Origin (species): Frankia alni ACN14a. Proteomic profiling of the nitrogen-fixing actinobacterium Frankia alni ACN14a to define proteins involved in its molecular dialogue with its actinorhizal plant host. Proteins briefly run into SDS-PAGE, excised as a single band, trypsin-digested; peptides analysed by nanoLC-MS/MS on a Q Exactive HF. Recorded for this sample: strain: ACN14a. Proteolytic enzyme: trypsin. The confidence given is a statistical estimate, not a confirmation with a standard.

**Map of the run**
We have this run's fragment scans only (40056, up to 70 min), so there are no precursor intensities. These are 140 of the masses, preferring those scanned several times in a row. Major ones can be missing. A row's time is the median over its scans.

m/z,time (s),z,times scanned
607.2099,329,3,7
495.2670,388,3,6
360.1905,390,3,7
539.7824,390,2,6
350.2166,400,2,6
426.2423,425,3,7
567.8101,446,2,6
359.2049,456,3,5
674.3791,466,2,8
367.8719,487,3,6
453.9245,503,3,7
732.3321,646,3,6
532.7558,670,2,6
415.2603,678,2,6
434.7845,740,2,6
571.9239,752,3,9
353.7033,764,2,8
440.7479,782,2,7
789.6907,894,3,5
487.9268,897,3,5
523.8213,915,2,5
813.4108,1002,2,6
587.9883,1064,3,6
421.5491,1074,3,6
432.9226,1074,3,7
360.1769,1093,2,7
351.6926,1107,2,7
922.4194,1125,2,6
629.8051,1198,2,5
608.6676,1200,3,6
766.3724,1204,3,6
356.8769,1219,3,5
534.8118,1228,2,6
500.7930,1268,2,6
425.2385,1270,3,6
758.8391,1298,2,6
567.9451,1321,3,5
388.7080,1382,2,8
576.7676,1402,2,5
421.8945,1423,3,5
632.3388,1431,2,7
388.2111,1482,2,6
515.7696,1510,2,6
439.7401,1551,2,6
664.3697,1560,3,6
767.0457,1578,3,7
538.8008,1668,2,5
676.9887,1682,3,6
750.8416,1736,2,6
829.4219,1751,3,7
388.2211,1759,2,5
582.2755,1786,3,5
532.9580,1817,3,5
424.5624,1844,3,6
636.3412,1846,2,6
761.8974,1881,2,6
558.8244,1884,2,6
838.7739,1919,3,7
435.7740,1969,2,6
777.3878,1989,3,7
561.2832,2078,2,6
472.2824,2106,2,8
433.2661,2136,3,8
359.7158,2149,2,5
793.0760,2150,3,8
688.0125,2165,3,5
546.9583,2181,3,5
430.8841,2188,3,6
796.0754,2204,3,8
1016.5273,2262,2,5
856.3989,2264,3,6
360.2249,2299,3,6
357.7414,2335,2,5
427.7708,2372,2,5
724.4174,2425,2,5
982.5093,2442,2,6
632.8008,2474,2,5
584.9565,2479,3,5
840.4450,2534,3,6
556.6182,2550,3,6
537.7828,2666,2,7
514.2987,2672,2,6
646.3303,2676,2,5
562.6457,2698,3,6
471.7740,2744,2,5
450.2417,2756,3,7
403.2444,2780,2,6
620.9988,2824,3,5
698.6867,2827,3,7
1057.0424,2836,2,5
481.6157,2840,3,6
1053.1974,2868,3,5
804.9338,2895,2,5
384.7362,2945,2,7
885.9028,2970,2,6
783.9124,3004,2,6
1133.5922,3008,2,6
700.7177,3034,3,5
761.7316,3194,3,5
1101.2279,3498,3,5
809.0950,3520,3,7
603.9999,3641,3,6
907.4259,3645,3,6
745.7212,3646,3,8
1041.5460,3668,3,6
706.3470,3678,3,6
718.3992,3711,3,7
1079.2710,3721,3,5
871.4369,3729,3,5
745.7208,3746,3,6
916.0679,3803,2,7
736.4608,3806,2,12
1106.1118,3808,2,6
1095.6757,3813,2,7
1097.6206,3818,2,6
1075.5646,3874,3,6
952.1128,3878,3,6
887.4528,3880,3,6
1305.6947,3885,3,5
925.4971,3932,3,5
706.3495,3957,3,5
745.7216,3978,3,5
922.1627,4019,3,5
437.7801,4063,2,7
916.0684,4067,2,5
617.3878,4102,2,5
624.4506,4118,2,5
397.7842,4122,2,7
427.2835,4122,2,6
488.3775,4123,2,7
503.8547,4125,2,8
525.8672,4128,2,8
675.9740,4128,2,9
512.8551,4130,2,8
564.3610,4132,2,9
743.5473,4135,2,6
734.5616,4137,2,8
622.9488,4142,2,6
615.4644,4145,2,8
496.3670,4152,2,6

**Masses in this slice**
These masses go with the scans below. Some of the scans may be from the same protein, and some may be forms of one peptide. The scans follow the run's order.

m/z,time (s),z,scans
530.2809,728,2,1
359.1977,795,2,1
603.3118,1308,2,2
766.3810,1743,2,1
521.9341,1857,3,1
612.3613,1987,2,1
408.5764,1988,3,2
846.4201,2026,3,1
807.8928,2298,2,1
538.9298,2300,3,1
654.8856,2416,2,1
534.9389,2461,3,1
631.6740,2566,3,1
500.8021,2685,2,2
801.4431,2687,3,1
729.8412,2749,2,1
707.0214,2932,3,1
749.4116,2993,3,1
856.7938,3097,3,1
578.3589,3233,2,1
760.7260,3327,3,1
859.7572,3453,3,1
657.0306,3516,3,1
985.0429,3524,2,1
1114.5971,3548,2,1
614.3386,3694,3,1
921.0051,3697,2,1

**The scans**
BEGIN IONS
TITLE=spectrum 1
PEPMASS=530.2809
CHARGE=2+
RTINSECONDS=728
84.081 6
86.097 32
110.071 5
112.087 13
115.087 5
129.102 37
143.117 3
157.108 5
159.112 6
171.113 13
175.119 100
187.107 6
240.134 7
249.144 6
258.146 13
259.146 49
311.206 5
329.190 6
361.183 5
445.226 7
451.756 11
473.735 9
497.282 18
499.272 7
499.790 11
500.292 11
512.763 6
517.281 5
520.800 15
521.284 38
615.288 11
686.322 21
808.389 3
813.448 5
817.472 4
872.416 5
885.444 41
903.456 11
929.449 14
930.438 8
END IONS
Proposed sequence: LGSVADRADR
Conf.: high
Peak labels:
* 175.119 = y1
* 361.183 = y3
* 517.281 = y4
* 445.226 = y8++
* 473.735 = y9++
* 171.113 = b2
* 258.146 = b3
* 885.444 = b9
* 157.108 = y1-H2O
* 499.272 = y4-H2O
* 615.288 = y5-NH3
* 686.322 = y6-NH3
* 872.416 = y8-NH3
* 929.449 = y9-NH3
* 240.134 = b3-H2O
* 143.117 = a2
* 159.112 = int SV-CO
* 187.107 = int SV
* 86.097 = L/I immonium
* 112.087 = R-NH3 immonium

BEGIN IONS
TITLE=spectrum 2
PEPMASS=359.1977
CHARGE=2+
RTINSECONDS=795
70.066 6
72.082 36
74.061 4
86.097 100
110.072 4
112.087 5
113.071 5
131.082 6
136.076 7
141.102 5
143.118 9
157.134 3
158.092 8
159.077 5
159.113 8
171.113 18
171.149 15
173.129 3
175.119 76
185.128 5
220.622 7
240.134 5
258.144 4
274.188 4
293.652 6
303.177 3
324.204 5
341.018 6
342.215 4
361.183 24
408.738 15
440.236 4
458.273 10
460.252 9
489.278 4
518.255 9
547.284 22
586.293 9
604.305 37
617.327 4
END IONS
Relative to scan 1, this peptide measures about 342.17 Da lighter. Shared peaks include scan 1's b2, b3, y1 and y3.
Proposed sequence: LGSVADR
Conf.: high
Peak labels:
* 175.119 = y1
* 361.183 = y3
* 460.252 = y4
* 547.284 = y5
* 604.305 = y6
* 171.113 = b2
* 258.144 = b3
* 158.092 = y1-NH3
* 586.293 = y6-H2O
* 293.652 = y6-H2O++
* 240.134 = b3-H2O
* 143.118 = a2
* 72.082 = V immonium
* 86.097 = L/I immonium
* 112.087 = R-NH3 immonium

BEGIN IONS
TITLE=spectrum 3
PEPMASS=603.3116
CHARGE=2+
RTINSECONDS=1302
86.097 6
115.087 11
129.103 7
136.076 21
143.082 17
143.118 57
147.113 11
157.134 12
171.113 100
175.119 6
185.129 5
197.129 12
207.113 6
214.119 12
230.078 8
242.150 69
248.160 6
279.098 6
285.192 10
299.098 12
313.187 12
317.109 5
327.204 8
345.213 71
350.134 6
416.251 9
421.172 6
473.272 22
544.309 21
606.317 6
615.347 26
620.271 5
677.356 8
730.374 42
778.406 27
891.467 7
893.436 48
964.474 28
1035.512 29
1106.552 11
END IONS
Proposed sequence: VAAAYDAAGAPTK
Conf.: high
Peak labels:
* 147.113 = y1
* 248.160 = y2
* 345.213 = y3
* 416.251 = y4
* 473.272 = y5
* 544.309 = y6
* 615.347 = y7
* 730.374 = y8
* 893.436 = y9
* 964.474 = y10
* 1035.512 = y11
* 1106.552 = y12
* 171.113 = b2
* 242.150 = b3
* 313.187 = b4
* 129.103 = y1-H2O
* 327.204 = y3-H2O
* 143.118 = a2
* 285.192 = a4
* 115.087 = int AA-CO
* 143.082 = int AA
* 214.119 = int AAA
* 279.098 = int YD
* 350.134 = int AYD
* 421.172 = int AAYD
* 136.076 = Y immonium
Probable second peptide in the scan: DNSITATTASAR (2+), giving y1 175.119, b2 230.078, b3 317.109, y6 606.317, y7 677.356, y8 778.406

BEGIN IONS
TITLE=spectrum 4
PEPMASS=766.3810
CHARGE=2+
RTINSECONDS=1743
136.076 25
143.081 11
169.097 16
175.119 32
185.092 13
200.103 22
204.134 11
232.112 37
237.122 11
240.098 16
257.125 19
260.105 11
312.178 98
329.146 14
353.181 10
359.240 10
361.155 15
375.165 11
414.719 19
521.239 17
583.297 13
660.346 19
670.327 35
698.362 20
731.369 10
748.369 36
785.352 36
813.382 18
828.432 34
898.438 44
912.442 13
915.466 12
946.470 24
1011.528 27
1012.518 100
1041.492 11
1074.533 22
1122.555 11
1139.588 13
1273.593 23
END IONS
Proposed sequence: YTQQLLDSGVDHR
Conf.: high
Peak labels:
* 175.119 = y1
* 312.178 = y2
* 583.297 = y5
* 670.327 = y6
* 785.352 = y7
* 898.438 = y8
* 1011.528 = y9
* 1139.588 = y10
* 521.239 = b4
* 1122.555 = y10-NH3
* 375.165 = b3-H2O
* 237.122 = a2
* 136.076 = Y immonium

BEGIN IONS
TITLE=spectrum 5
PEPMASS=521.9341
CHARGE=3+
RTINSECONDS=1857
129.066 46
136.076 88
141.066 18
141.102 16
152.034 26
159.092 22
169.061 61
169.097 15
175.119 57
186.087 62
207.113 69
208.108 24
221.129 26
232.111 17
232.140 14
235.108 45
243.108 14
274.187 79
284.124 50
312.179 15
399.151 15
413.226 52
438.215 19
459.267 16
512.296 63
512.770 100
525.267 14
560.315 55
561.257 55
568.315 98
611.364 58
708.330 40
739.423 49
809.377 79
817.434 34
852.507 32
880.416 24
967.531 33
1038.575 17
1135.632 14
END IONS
Proposed sequence: GQGADPADLQVVTHR
Conf.: high
Peak labels:
* 175.119 = y1
* 312.179 = y2
* 413.226 = y3
* 207.113 = y3++
* 512.296 = y4
* 611.364 = y5
* 739.423 = y6
* 852.507 = y7
* 967.531 = y8
* 1038.575 = y9
* 1135.632 = y10
* 568.315 = y10++
* 186.087 = b2
* 243.108 = b3
* 169.061 = b2-NH3
* 129.066 = int GA
* 141.102 = int PA-CO
* 169.097 = int PA
* 284.124 = int ADP
* 399.151 = int DPAD
* 525.267 = int PADLQ

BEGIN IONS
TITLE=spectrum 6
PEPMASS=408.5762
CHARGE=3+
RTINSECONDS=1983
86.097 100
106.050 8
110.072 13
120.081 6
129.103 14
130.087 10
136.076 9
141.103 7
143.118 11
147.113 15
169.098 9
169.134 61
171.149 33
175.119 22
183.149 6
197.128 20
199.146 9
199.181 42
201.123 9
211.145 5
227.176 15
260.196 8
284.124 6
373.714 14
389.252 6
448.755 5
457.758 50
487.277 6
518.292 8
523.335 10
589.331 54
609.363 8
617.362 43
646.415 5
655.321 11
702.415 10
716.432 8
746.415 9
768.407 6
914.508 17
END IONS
Proposed sequence: LPVPAHSYVLK
Conf.: high
Peak labels:
* 147.113 = y1
* 260.196 = y2
* 609.363 = y5
* 746.415 = y6
* 373.714 = y6++
* 914.508 = y8
* 457.758 = y8++
* 211.145 = b2
* 129.103 = y1-H2O
* 130.087 = y1-NH3
* 448.755 = y8-H2O++
* 389.252 = b4-H2O
* 183.149 = a2
* 655.321 = int PAHSYV
* 86.097 = L/I immonium
* 110.072 = H immonium
* 136.076 = Y immonium

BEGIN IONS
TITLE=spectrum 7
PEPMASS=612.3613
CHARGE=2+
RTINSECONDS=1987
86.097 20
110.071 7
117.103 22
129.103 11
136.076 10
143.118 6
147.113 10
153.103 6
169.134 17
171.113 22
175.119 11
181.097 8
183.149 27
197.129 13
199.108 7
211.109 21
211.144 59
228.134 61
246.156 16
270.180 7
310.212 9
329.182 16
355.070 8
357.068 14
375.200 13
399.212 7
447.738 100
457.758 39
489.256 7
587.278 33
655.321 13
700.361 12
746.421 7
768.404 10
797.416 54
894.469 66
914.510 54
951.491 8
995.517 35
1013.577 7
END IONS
The same neutral mass as scan 6, in a different charge state and at about the same time. Shared peaks include that scan's b2, y1, y6, y8 and y8++.
Proposed sequence: LPVPAHSYVLK
Conf.: fairly high
Peak labels:
* 147.113 = y1
* 746.421 = y6
* 914.510 = y8
* 457.758 = y8++
* 1013.577 = y9
* 211.144 = b2
* 310.212 = b3
* 129.103 = y1-H2O
* 183.149 = a2
* 655.321 = int PAHSYV
* 86.097 = L/I immonium
* 110.071 = H immonium
* 136.076 = Y immonium

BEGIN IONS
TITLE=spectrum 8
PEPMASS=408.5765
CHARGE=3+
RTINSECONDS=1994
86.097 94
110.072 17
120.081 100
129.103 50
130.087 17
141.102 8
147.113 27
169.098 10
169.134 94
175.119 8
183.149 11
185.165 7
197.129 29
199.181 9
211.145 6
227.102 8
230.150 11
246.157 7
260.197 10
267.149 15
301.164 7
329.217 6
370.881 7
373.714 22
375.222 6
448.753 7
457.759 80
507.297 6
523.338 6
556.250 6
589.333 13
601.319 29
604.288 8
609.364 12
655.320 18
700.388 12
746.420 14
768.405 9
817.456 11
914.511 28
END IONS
The same neutral mass as scan 7, in a different charge state and at about the same time. Recurring here: that scan's b2, y1, y6, y8 and y8++.
Proposed sequence: LPVPAHSYVLK
Conf.: high
Peak labels:
* 147.113 = y1
* 260.197 = y2
* 609.364 = y5
* 746.420 = y6
* 373.714 = y6++
* 817.456 = y7
* 914.511 = y8
* 457.759 = y8++
* 507.297 = y9++
* 370.881 = y10+++
* 211.145 = b2
* 129.103 = y1-H2O
* 130.087 = y1-NH3
* 448.753 = y8-H2O++
* 183.149 = a2
* 141.102 = int PA-CO
* 169.098 = int PA
* 169.134 = int PV-CO
* 197.129 = int PV
* 556.250 = int PAHSY
* 655.320 = int PAHSYV
* 86.097 = L/I immonium
* 110.072 = H immonium

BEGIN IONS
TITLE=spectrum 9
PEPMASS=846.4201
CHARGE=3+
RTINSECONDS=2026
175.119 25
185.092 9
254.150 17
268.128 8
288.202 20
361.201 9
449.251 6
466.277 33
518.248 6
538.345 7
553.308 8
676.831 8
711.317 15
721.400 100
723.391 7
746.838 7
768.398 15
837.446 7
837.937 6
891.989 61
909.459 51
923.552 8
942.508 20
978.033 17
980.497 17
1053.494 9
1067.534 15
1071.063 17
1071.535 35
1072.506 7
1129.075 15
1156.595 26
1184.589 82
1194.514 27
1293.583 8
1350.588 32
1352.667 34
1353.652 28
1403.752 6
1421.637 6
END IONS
Proposed sequence: SAGPGVRDETTIPSTSAGMPASPPPR selected as M+1
Conf.: fairly high
Peak labels:
* 175.119 = y1
* 466.277 = y4
* 553.308 = y5
* 721.400 = y7
* 361.201 = y7++
* 909.459 = y9
* 980.497 = y10
* 1067.534 = y11
* 1352.667 = y14
* 676.831 = y14++
* 1184.589 = b12
* 449.251 = y4-NH3
* 1053.494 = b11-H2O
* 1156.595 = a12
* 185.092 = int PS
* 254.150 = int PGV

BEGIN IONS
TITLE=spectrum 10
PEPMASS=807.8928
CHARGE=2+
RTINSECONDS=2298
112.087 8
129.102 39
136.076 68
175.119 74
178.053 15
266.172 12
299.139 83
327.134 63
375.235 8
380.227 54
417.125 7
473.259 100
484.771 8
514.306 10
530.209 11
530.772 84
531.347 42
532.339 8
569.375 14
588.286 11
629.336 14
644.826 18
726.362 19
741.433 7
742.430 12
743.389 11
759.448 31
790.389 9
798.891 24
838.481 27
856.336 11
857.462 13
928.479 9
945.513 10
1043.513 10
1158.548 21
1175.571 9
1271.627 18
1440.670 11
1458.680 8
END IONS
Proposed sequence: YYLDDADIDTVRR
Conf.: high
Peak labels:
* 175.119 = y1
* 759.448 = y6
* 380.227 = y6++
* 945.513 = y8
* 473.259 = y8++
* 530.772 = y9++
* 1175.571 = y10
* 588.286 = y10++
* 644.826 = y11++
* 726.362 = y12++
* 327.134 = b2
* 856.336 = b7
* 1440.670 = b12
* 514.306 = y4-NH3
* 629.336 = y5-NH3
* 741.433 = y6-H2O
* 928.479 = y8-NH3
* 1043.513 = y9-NH3
* 1158.548 = y10-NH3
* 1271.627 = y11-NH3
* 299.139 = a2
* 798.891 = parent-H2O++
* 417.125 = int DDAD
* 112.087 = R-NH3 immonium
* 136.076 = Y immonium

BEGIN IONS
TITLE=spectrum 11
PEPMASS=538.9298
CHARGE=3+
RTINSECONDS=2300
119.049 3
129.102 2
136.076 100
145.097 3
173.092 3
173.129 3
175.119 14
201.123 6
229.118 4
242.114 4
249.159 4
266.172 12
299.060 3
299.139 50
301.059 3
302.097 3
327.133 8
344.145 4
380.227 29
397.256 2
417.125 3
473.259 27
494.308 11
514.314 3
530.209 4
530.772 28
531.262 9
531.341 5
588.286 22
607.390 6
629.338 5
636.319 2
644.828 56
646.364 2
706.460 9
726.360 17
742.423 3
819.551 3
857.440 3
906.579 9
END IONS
Same neutral mass as scan 10, at another charge and at about the same time. The peaks in common include scan 10's b2, y1, y6++, y8++, y9++, y10++, y11++ and y12++.
Proposed sequence: YYLDDADIDTVRR
Conf.: high
Peak labels:
* 175.119 = y1
* 531.341 = y4
* 266.172 = y4++
* 646.364 = y5
* 380.227 = y6++
* 473.259 = y8++
* 530.772 = y9++
* 588.286 = y10++
* 644.828 = y11++
* 726.360 = y12++
* 327.133 = b2
* 514.314 = y4-NH3
* 629.338 = y5-NH3
* 742.423 = y6-NH3
* 857.440 = y7-NH3
* 636.319 = y11-NH3++
* 299.139 = a2
* 173.129 = int TV-CO
* 201.123 = int TV
* 229.118 = int LD
* 302.097 = int DDA
* 344.145 = int LDD
* 417.125 = int DDAD
* 136.076 = Y immonium
Probable second peptide in the scan: ATSLVLPHLK (2+), giving b2 173.092, y3 397.256, y4 494.308, y5 607.390, y6 706.460, y8 906.579

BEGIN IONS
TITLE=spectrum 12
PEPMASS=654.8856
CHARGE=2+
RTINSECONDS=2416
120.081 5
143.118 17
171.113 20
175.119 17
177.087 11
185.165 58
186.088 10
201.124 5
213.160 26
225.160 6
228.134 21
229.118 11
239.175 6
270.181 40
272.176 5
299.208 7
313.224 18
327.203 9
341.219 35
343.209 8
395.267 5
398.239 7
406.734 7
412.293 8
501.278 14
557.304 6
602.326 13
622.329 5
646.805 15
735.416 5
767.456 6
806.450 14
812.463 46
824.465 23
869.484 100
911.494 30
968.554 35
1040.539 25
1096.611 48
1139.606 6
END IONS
Proposed sequence: LVGAVGPLTGTPAR
Conf.: high
Peak labels:
* 175.119 = y1
* 343.209 = y3
* 501.278 = y5
* 602.326 = y6
* 812.463 = y8
* 406.734 = y8++
* 869.484 = y9
* 968.554 = y10
* 1096.611 = y12
* 213.160 = b2
* 270.181 = b3
* 341.219 = b4
* 185.165 = a2
* 313.224 = a4
* 143.118 = int AV-CO
* 171.113 = int AV
* 228.134 = int VGA
* 327.203 = int VGAV

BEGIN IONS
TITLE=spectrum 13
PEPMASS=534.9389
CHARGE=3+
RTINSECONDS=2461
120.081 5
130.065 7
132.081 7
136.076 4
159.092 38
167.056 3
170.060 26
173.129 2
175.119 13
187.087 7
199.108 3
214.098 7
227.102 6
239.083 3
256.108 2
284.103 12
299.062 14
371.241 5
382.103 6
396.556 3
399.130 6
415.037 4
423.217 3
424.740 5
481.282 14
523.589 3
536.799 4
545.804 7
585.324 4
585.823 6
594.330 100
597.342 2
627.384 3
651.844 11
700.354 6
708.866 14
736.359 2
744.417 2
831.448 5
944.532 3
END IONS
Proposed sequence: WNDPELSFSRPVR
Conf.: high
Peak labels:
* 175.119 = y1
* 371.241 = y3
* 424.740 = y7++
* 481.282 = y8++
* 545.804 = y9++
* 594.330 = y10++
* 396.556 = y10+++
* 651.844 = y11++
* 708.866 = y12++
* 597.342 = y5-NH3
* 744.417 = y6-NH3
* 831.448 = y7-NH3
* 944.532 = y8-NH3
* 536.799 = y9-H2O++
* 585.324 = y10-H2O++
* 585.823 = y10-NH3++
* 700.354 = y12-NH3++
* 284.103 = b2-NH3
* 399.130 = b3-NH3
* 199.108 = int PE-CO
* 227.102 = int PE
* 120.081 = F immonium
* 159.092 = W immonium

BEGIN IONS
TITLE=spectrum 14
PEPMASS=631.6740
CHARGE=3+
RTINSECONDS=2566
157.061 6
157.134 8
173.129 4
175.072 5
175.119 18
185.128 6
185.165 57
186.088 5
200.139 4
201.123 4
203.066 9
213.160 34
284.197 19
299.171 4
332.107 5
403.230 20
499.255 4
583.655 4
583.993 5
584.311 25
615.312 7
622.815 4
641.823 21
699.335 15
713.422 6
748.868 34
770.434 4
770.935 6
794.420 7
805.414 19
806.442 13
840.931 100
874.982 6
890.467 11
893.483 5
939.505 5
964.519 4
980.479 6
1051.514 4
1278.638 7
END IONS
Proposed sequence: IVAIVDDVAPREPDVER
Conf.: high
Peak labels:
* 175.119 = y1
* 403.230 = y3
* 615.312 = y5
* 499.255 = y8++
* 584.311 = y10++
* 641.823 = y11++
* 699.335 = y12++
* 748.868 = y13++
* 805.414 = y14++
* 840.931 = y15++
* 890.467 = y16++
* 213.160 = b2
* 284.197 = b3
* 980.479 = y8-NH3
* 1051.514 = y9-NH3
* 185.165 = a2
* 157.134 = int AI-CO
* 185.128 = int AI

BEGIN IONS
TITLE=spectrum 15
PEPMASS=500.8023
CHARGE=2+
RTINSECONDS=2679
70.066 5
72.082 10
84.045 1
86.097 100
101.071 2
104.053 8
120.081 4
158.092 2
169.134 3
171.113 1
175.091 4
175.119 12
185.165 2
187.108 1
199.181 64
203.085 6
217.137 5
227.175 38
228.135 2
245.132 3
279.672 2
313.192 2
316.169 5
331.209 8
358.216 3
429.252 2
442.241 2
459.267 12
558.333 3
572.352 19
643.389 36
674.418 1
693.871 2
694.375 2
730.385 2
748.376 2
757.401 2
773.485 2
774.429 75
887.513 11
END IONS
Proposed sequence: ILMALQGVR
Conf.: high
Peak labels:
* 175.119 = y1
* 331.209 = y3
* 459.267 = y4
* 572.352 = y5
* 643.389 = y6
* 774.429 = y7
* 887.513 = y8
* 227.175 = b2
* 358.216 = b3
* 429.252 = b4
* 158.092 = y1-NH3
* 442.241 = y4-NH3
* 757.401 = y7-NH3
* 199.181 = a2
* 175.091 = int MA-CO
* 203.085 = int MA
* 217.137 = int LM-CO
* 245.132 = int LM
* 316.169 = int LMA
* 72.082 = V immonium
* 84.045 = Q-NH3 immonium
* 86.097 = L/I immonium
* 101.071 = Q immonium
* 104.053 = M immonium

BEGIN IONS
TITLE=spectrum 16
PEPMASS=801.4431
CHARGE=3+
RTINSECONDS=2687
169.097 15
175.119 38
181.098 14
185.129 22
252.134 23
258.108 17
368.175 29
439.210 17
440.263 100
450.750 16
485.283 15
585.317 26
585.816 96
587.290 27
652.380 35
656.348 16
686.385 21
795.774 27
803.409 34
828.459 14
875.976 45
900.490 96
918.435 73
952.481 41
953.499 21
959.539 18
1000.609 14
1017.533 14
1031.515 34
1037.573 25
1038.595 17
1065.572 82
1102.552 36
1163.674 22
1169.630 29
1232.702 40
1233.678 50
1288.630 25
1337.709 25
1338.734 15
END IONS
Proposed sequence: RIVPADAPAILDGERLTEPAAAR
Conf.: fairly high
Peak labels:
* 175.119 = y1
* 485.283 = y5
* 828.459 = y8
* 585.816 = y11++
* 875.976 = y17++
* 1017.533 = y20++
* 652.380 = b6
* 1232.702 = b12
* 795.774 = parent-NH3+++
* 258.108 = int ADA

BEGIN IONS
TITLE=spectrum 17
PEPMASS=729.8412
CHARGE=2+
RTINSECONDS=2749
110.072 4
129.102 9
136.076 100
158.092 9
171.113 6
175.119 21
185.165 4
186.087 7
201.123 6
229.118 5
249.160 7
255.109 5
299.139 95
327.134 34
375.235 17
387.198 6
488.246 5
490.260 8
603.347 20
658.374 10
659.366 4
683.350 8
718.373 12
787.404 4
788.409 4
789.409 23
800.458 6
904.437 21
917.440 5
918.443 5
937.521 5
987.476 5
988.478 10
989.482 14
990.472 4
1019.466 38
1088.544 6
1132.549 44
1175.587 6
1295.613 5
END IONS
Compared with scan 11, this peptide measures about 156.10 Da lighter. Shared peaks include that scan's b2 and y1. Shifted by that mass: that scan's y4 to 375.235 (y3 here), y5 to 490.260 (y4 here).
Proposed sequence: YYLDDADIDTVR
Conf.: high
Peak labels:
* 175.119 = y1
* 375.235 = y3
* 490.260 = y4
* 603.347 = y5
* 718.373 = y6
* 789.409 = y7
* 904.437 = y8
* 1019.466 = y9
* 1132.549 = y10
* 1295.613 = y11
* 327.134 = b2
* 158.092 = y1-NH3
* 299.139 = a2
* 201.123 = int TV
* 229.118 = int LD
* 136.076 = Y immonium

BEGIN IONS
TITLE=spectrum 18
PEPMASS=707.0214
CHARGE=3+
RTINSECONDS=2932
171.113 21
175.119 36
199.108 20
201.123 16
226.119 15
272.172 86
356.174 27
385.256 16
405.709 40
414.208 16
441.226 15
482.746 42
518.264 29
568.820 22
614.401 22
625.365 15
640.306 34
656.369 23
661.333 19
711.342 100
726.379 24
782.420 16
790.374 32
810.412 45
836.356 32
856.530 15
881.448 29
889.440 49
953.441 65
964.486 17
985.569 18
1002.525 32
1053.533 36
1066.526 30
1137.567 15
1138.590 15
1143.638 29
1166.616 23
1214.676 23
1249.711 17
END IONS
Proposed sequence: RAGEPEAVATALYEM(+15.99)ELPR
Conf.: high
Peak labels:
* 175.119 = y1
* 272.172 = y2
* 385.256 = y3
* 661.333 = y5
* 790.374 = y6
* 953.441 = y7
* 1066.526 = y8
* 1137.567 = y9
* 414.208 = b4
* 640.306 = b6
* 711.342 = b7
* 356.174 = b7++
* 810.412 = b8
* 405.709 = b8++
* 881.448 = b9
* 441.226 = b9++
* 1053.533 = b11
* 1166.616 = b12
* 726.379 = y6-CH4SO
* 889.440 = y7-CH4SO
* 1002.525 = y8-CH4SO
* 964.486 = b10-H2O
* 482.746 = b10-H2O++
* 518.264 = b11-H2O++
* 782.420 = a8
* 171.113 = int AV

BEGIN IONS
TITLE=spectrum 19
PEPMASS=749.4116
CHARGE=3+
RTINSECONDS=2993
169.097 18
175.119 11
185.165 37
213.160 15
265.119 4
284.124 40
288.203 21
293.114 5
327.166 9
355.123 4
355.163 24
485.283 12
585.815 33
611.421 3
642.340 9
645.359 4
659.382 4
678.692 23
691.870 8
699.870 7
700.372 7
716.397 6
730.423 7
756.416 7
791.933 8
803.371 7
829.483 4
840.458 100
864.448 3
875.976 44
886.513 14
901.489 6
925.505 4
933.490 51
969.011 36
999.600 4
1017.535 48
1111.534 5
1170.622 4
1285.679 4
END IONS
Compared with scan 16, the neutral mass is about 156.09 Da lighter. Recurring here: that scan's y1, y5, y11++, y17++ and y20++.
Proposed sequence: IVPADAPAILDGERLTEPAAAR
Conf.: high
Peak labels:
* 175.119 = y1
* 485.283 = y5
* 1170.622 = y11
* 585.815 = y11++
* 699.870 = y13++
* 756.416 = y14++
* 791.933 = y15++
* 840.458 = y16++
* 875.976 = y17++
* 933.490 = y18++
* 969.011 = y19++
* 1017.535 = y20++
* 678.692 = y20+++
* 213.160 = b2
* 185.165 = a2
* 169.097 = int PA
* 284.124 = int PAD
* 355.163 = int PADA
* 700.372 = y13++ isotope

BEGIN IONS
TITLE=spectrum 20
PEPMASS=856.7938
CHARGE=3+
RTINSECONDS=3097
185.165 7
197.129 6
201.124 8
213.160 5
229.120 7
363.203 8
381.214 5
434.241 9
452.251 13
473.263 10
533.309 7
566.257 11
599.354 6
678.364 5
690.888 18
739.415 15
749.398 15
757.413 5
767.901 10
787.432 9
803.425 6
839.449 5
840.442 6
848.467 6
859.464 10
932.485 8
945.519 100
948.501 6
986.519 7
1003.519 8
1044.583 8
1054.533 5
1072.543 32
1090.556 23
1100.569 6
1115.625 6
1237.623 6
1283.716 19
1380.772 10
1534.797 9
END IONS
Proposed sequence: EELGHPLGVASPPPAAVPVAMTTAVR selected as M+1
Conf.: fairly high
Peak labels:
* 678.364 = y6
* 749.398 = y7
* 848.467 = y8
* 945.519 = y9
* 473.263 = y9++
* 1044.583 = y10
* 1115.625 = y11
* 1283.716 = y13
* 1380.772 = y14
* 690.888 = y14++
* 739.415 = y15++
* 566.257 = b5
* 932.485 = b9
* 1003.519 = b10
* 1090.556 = b11
* 859.464 = y18-NH3++
* 1072.543 = b11-H2O
* 197.129 = int VP
* 363.203 = int PPPA
* 434.241 = int PPPAA
* 533.309 = int PPPAAV

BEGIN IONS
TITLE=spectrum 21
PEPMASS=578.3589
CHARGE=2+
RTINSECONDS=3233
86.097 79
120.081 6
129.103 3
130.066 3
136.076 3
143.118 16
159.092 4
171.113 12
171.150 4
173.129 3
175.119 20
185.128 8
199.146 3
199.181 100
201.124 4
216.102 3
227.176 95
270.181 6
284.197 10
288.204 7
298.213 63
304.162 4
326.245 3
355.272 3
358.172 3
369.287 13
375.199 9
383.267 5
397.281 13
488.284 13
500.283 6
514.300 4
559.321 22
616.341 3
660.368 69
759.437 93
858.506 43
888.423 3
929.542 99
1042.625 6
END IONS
Proposed sequence: LLAVVTALAER
Conf.: high
Peak labels:
* 175.119 = y1
* 304.162 = y2
* 375.199 = y3
* 488.284 = y4
* 559.321 = y5
* 660.368 = y6
* 759.437 = y7
* 858.506 = y8
* 929.542 = y9
* 1042.625 = y10
* 227.176 = b2
* 298.213 = b3
* 397.281 = b4
* 358.172 = y3-NH3
* 199.181 = a2
* 369.287 = a4
* 143.118 = int AV-CO
* 171.113 = int AV
* 171.150 = int VV-CO
* 173.129 = int VT-CO
* 185.128 = int LA
* 199.146 = int VV
* 201.124 = int VT
* 270.181 = int AVV
* 284.197 = int LAV
* 383.267 = int LAVV
* 86.097 = L/I immonium

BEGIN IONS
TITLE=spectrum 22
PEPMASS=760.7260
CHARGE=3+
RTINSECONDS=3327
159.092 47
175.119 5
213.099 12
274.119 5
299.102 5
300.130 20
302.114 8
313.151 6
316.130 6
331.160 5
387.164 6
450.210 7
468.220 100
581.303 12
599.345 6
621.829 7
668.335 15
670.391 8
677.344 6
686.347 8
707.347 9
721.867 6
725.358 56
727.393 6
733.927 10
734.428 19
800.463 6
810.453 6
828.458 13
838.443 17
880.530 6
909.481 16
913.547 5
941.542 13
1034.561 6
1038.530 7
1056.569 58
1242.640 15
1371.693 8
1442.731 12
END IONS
Proposed sequence: IRDLTAGTLDWEALGSLPASGH
Conf.: high
Peak labels:
* 213.099 = y2
* 300.130 = y3
* 468.220 = y5
* 581.303 = y6
* 668.335 = y7
* 725.358 = y8
* 838.443 = y9
* 909.481 = y10
* 1038.530 = y11
* 599.345 = b5
* 670.391 = b6
* 828.458 = b8
* 941.542 = b9
* 1056.569 = b10
* 1242.640 = b11
* 621.829 = b11++
* 1371.693 = b12
* 686.347 = b12++
* 1442.731 = b13
* 721.867 = b13++
* 450.210 = y5-H2O
* 707.347 = y8-H2O
* 810.453 = b8-H2O
* 677.344 = b12-H2O++
* 800.463 = a8
* 913.547 = a9
* 274.119 = int DW-CO
* 302.114 = int DW
* 313.151 = int PASG
* 316.130 = int WE
* 331.160 = int TAGT
* 387.164 = int WEA
* 159.092 = W immonium

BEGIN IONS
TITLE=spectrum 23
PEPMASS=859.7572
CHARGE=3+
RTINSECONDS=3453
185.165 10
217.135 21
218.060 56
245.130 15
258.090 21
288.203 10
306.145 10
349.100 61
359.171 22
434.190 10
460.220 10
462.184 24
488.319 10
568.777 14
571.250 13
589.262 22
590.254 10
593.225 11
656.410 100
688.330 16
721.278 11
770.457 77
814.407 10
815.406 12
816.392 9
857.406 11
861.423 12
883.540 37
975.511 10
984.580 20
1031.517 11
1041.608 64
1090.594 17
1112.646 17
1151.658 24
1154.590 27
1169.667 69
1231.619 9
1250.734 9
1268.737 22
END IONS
Proposed sequence: GC(+57.02)MIMQPFNTEVGAGTLNPATVLR
Conf.: high
Peak labels:
* 288.203 = y2
* 488.319 = y4
* 656.410 = y6
* 770.457 = y7
* 883.540 = y8
* 984.580 = y9
* 1041.608 = y10
* 1112.646 = y11
* 1169.667 = y12
* 1268.737 = y13
* 218.060 = b2
* 349.100 = b3
* 462.184 = b4
* 593.225 = b5
* 721.278 = b6
* 1151.658 = y12-H2O
* 1250.734 = y13-H2O
* 434.190 = a4
* 217.135 = int MI-CO
* 245.130 = int MI
* 359.171 = int PFN
* 460.220 = int PFNT
* 589.262 = int PFNTE
* 688.330 = int PFNTEV

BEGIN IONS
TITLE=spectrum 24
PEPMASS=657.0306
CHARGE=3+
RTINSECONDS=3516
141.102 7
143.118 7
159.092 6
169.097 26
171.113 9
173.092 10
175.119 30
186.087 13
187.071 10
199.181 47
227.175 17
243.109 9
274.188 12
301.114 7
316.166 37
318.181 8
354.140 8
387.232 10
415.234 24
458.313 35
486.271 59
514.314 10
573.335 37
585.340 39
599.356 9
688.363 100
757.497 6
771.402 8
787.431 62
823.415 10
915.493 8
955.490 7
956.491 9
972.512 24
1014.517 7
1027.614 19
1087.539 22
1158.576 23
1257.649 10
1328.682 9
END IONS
Proposed sequence: LLPAFVAVADGQVDDALVR
Conf.: high
Peak labels:
* 175.119 = y1
* 274.188 = y2
* 458.313 = y4
* 573.335 = y5
* 688.363 = y6
* 787.431 = y7
* 915.493 = y8
* 972.512 = y9
* 1087.539 = y10
* 1158.576 = y11
* 1257.649 = y12
* 1328.682 = y13
* 227.175 = b2
* 955.490 = y9-NH3
* 199.181 = a2
* 141.102 = int PA-CO
* 143.118 = int VA-CO
* 169.097 = int PA
* 171.113 = int VA
* 186.087 = int GQ
* 187.071 = int AD
* 301.114 = int DGQ
* 316.166 = int PAF
* 318.181 = int AFV
* 415.234 = int PAFV
* 486.271 = int PAFVA
* 585.340 = int PAFVAV

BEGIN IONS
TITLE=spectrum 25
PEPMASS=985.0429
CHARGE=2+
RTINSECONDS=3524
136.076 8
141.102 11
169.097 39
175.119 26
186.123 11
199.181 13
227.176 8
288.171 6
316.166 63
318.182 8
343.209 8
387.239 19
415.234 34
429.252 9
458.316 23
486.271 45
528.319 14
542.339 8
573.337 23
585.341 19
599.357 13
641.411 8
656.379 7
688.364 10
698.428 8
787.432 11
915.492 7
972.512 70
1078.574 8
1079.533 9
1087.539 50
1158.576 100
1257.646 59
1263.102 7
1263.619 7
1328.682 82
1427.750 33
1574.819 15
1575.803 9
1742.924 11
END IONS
Same neutral mass as scan 24, at another charge and at about the same time. Shared peaks include that scan's y6, y7, y8, y9, y10, y11, y12 and y13.
Proposed sequence: LLPAFVAVADGQVDDALVR
Conf.: high
Peak labels:
* 175.119 = y1
* 573.337 = y5
* 688.364 = y6
* 787.432 = y7
* 915.492 = y8
* 972.512 = y9
* 1087.539 = y10
* 1158.576 = y11
* 1257.646 = y12
* 1328.682 = y13
* 1427.750 = y14
* 1574.819 = y15
* 1742.924 = y17
* 227.176 = b2
* 542.339 = b5
* 199.181 = a2
* 141.102 = int PA-CO
* 169.097 = int PA
* 316.166 = int PAF
* 318.182 = int AFV
* 415.234 = int PAFV
* 429.252 = int LPAF
* 486.271 = int PAFVA
* 585.341 = int PAFVAV

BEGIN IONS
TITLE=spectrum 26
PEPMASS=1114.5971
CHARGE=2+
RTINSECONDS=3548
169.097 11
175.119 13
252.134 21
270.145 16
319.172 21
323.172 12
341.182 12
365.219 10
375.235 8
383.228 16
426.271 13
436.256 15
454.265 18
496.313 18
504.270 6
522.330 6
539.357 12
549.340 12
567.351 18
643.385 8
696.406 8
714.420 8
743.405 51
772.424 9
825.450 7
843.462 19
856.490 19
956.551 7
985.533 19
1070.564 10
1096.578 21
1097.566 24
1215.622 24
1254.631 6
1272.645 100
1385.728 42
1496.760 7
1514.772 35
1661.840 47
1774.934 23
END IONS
Proposed sequence: APATLLFEIGTEELPAAEVTR
Conf.: fairly high
Peak labels:
* 175.119 = y1
* 375.235 = y3
* 743.405 = y7
* 856.490 = y8
* 985.533 = y9
* 1215.622 = y11
* 1272.645 = y12
* 1385.728 = y13
* 1514.772 = y14
* 1661.840 = y15
* 1774.934 = y16
* 169.097 = b2
* 341.182 = b4
* 454.265 = b5
* 567.351 = b6
* 714.420 = b7
* 843.462 = b8
* 956.551 = b9
* 1254.631 = y12-H2O
* 1496.760 = y14-H2O
* 1070.564 = y20-NH3++
* 323.172 = b4-H2O
* 436.256 = b5-H2O
* 549.340 = b6-H2O
* 696.406 = b7-H2O
* 825.450 = b8-H2O
* 426.271 = a5
* 539.357 = a6
* 252.134 = int PAT-H2O
* 270.145 = int PAT
* 383.228 = int PATL
* 496.313 = int PATLL
* 643.385 = int PATLLF

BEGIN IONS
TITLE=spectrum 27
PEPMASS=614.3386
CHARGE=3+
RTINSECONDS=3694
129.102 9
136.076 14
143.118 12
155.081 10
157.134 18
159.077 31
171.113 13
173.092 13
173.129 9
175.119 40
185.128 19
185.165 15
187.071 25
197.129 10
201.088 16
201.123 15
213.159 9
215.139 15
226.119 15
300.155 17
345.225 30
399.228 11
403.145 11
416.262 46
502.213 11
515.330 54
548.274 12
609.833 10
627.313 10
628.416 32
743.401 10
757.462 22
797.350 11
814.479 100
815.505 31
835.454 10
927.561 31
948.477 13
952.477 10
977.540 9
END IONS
Proposed sequence: DATDVLAEVLGELVAGLR
Conf.: high
Peak labels:
* 175.119 = y1
* 345.225 = y3
* 416.262 = y4
* 515.330 = y5
* 628.416 = y6
* 757.462 = y7
* 814.479 = y8
* 927.561 = y9
* 187.071 = b2
* 403.145 = b4
* 502.213 = b5
* 159.077 = a2
* 143.118 = int LG-CO
* 155.081 = int AT-H2O
* 157.134 = int LA-CO
* 171.113 = int LG
* 173.092 = int AT
* 185.128 = int LA
* 185.165 = int VL-CO
* 201.088 = int AE
* 213.159 = int VL
* 300.155 = int AEV

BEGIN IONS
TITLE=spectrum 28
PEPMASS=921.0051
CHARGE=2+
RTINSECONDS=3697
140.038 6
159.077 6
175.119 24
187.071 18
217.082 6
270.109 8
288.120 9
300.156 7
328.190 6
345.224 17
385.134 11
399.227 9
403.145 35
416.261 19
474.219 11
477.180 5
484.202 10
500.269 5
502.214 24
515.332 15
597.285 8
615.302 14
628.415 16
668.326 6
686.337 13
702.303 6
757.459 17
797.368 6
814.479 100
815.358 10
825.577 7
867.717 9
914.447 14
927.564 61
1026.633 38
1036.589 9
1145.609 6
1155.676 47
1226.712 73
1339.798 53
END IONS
The same neutral mass as scan 27, at another charge and at about the same time. Shared peaks include scan 27's y1, y3, y4, y5, y6, y7, y8 and y9.
Proposed sequence: DATDVLAEVLGELVAGLR
Conf.: high
Peak labels:
* 175.119 = y1
* 345.224 = y3
* 416.261 = y4
* 515.332 = y5
* 628.415 = y6
* 757.459 = y7
* 814.479 = y8
* 927.564 = y9
* 1026.633 = y10
* 1155.676 = y11
* 1226.712 = y12
* 1339.798 = y13
* 187.071 = b2
* 288.120 = b3
* 403.145 = b4
* 502.214 = b5
* 615.302 = b6
* 686.337 = b7
* 914.447 = b9
* 270.109 = b3-H2O
* 385.134 = b4-H2O
* 484.202 = b5-H2O
* 597.285 = b6-H2O
* 668.326 = b7-H2O
* 797.368 = b8-H2O
* 159.077 = a2
* 474.219 = a5
* 217.082 = int TD
* 300.156 = int AEV
* 328.190 = int DVL
* 399.227 = int DVLA

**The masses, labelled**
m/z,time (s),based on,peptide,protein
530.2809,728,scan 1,LGSVADRADR,glyQS
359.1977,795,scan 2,LGSVADR,glyQS
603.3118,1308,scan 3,VAAAYDAAGAPTK,glyQS
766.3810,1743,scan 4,YTQQLLDSGVDHR,glyQS
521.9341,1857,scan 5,GQGADPADLQVVTHR,glyQS
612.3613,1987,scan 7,LPVPAHSYVLK,glyQS
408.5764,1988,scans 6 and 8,LPVPAHSYVLK,glyQS
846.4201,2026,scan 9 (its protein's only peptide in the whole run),SAGPGVRDETTIPSTSAGMPASPPPR selected as M+1,Serine protease (Partial match) (Q0RCW1) (rests on one peptide)
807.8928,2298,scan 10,YYLDDADIDTVRR,glyQS
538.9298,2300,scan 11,YYLDDADIDTVRR,glyQS
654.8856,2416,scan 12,LVGAVGPLTGTPAR,glyQS
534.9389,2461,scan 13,WNDPELSFSRPVR,glyQS
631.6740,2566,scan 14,IVAIVDDVAPREPDVER,glyQS
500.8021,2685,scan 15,ILMALQGVR,glyQS
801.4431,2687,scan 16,RIVPADAPAILDGERLTEPAAAR,glyQS
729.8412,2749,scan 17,YYLDDADIDTVR,glyQS
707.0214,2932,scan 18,RAGEPEAVATALYEM(+15.99)ELPR,glyQS
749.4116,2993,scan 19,IVPADAPAILDGERLTEPAAAR,glyQS
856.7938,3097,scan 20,EELGHPLGVASPPPAAVPVAMTTAVR selected as M+1,glyQS
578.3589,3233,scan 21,LLAVVTALAER,glyQS
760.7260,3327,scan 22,IRDLTAGTLDWEALGSLPASGH,glyQS
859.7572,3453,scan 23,GC(+57.02)MIMQPFNTEVGAGTLNPATVLR,glyQS
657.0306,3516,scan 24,LLPAFVAVADGQVDDALVR,glyQS
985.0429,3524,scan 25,LLPAFVAVADGQVDDALVR,glyQS
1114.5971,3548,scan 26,APATLLFEIGTEELPAAEVTR,glyQS
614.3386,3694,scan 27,DATDVLAEVLGELVAGLR,glyQS
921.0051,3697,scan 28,DATDVLAEVLGELVAGLR,glyQS

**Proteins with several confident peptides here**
- Scans 1, 2, 3, 4, 5, 6, 7, 8, 10, 11, 12, 13, 14, 15, 16, 17, 18, 19, 20, 21, 22, 23, 24, 25, 26, 27 and 28: 22 peptides of Multifunctional fusion protein (glyQS, Q0RP65). These scans cover residues 19-42, 165-173, 200-212, 229-239, 281-327, 359-375, 382-394, 402-416, 431-448, 455-467, 603-621, 663-672, 727-745, 841-867, 932-965 and 1048-1069 of its 1069 residues.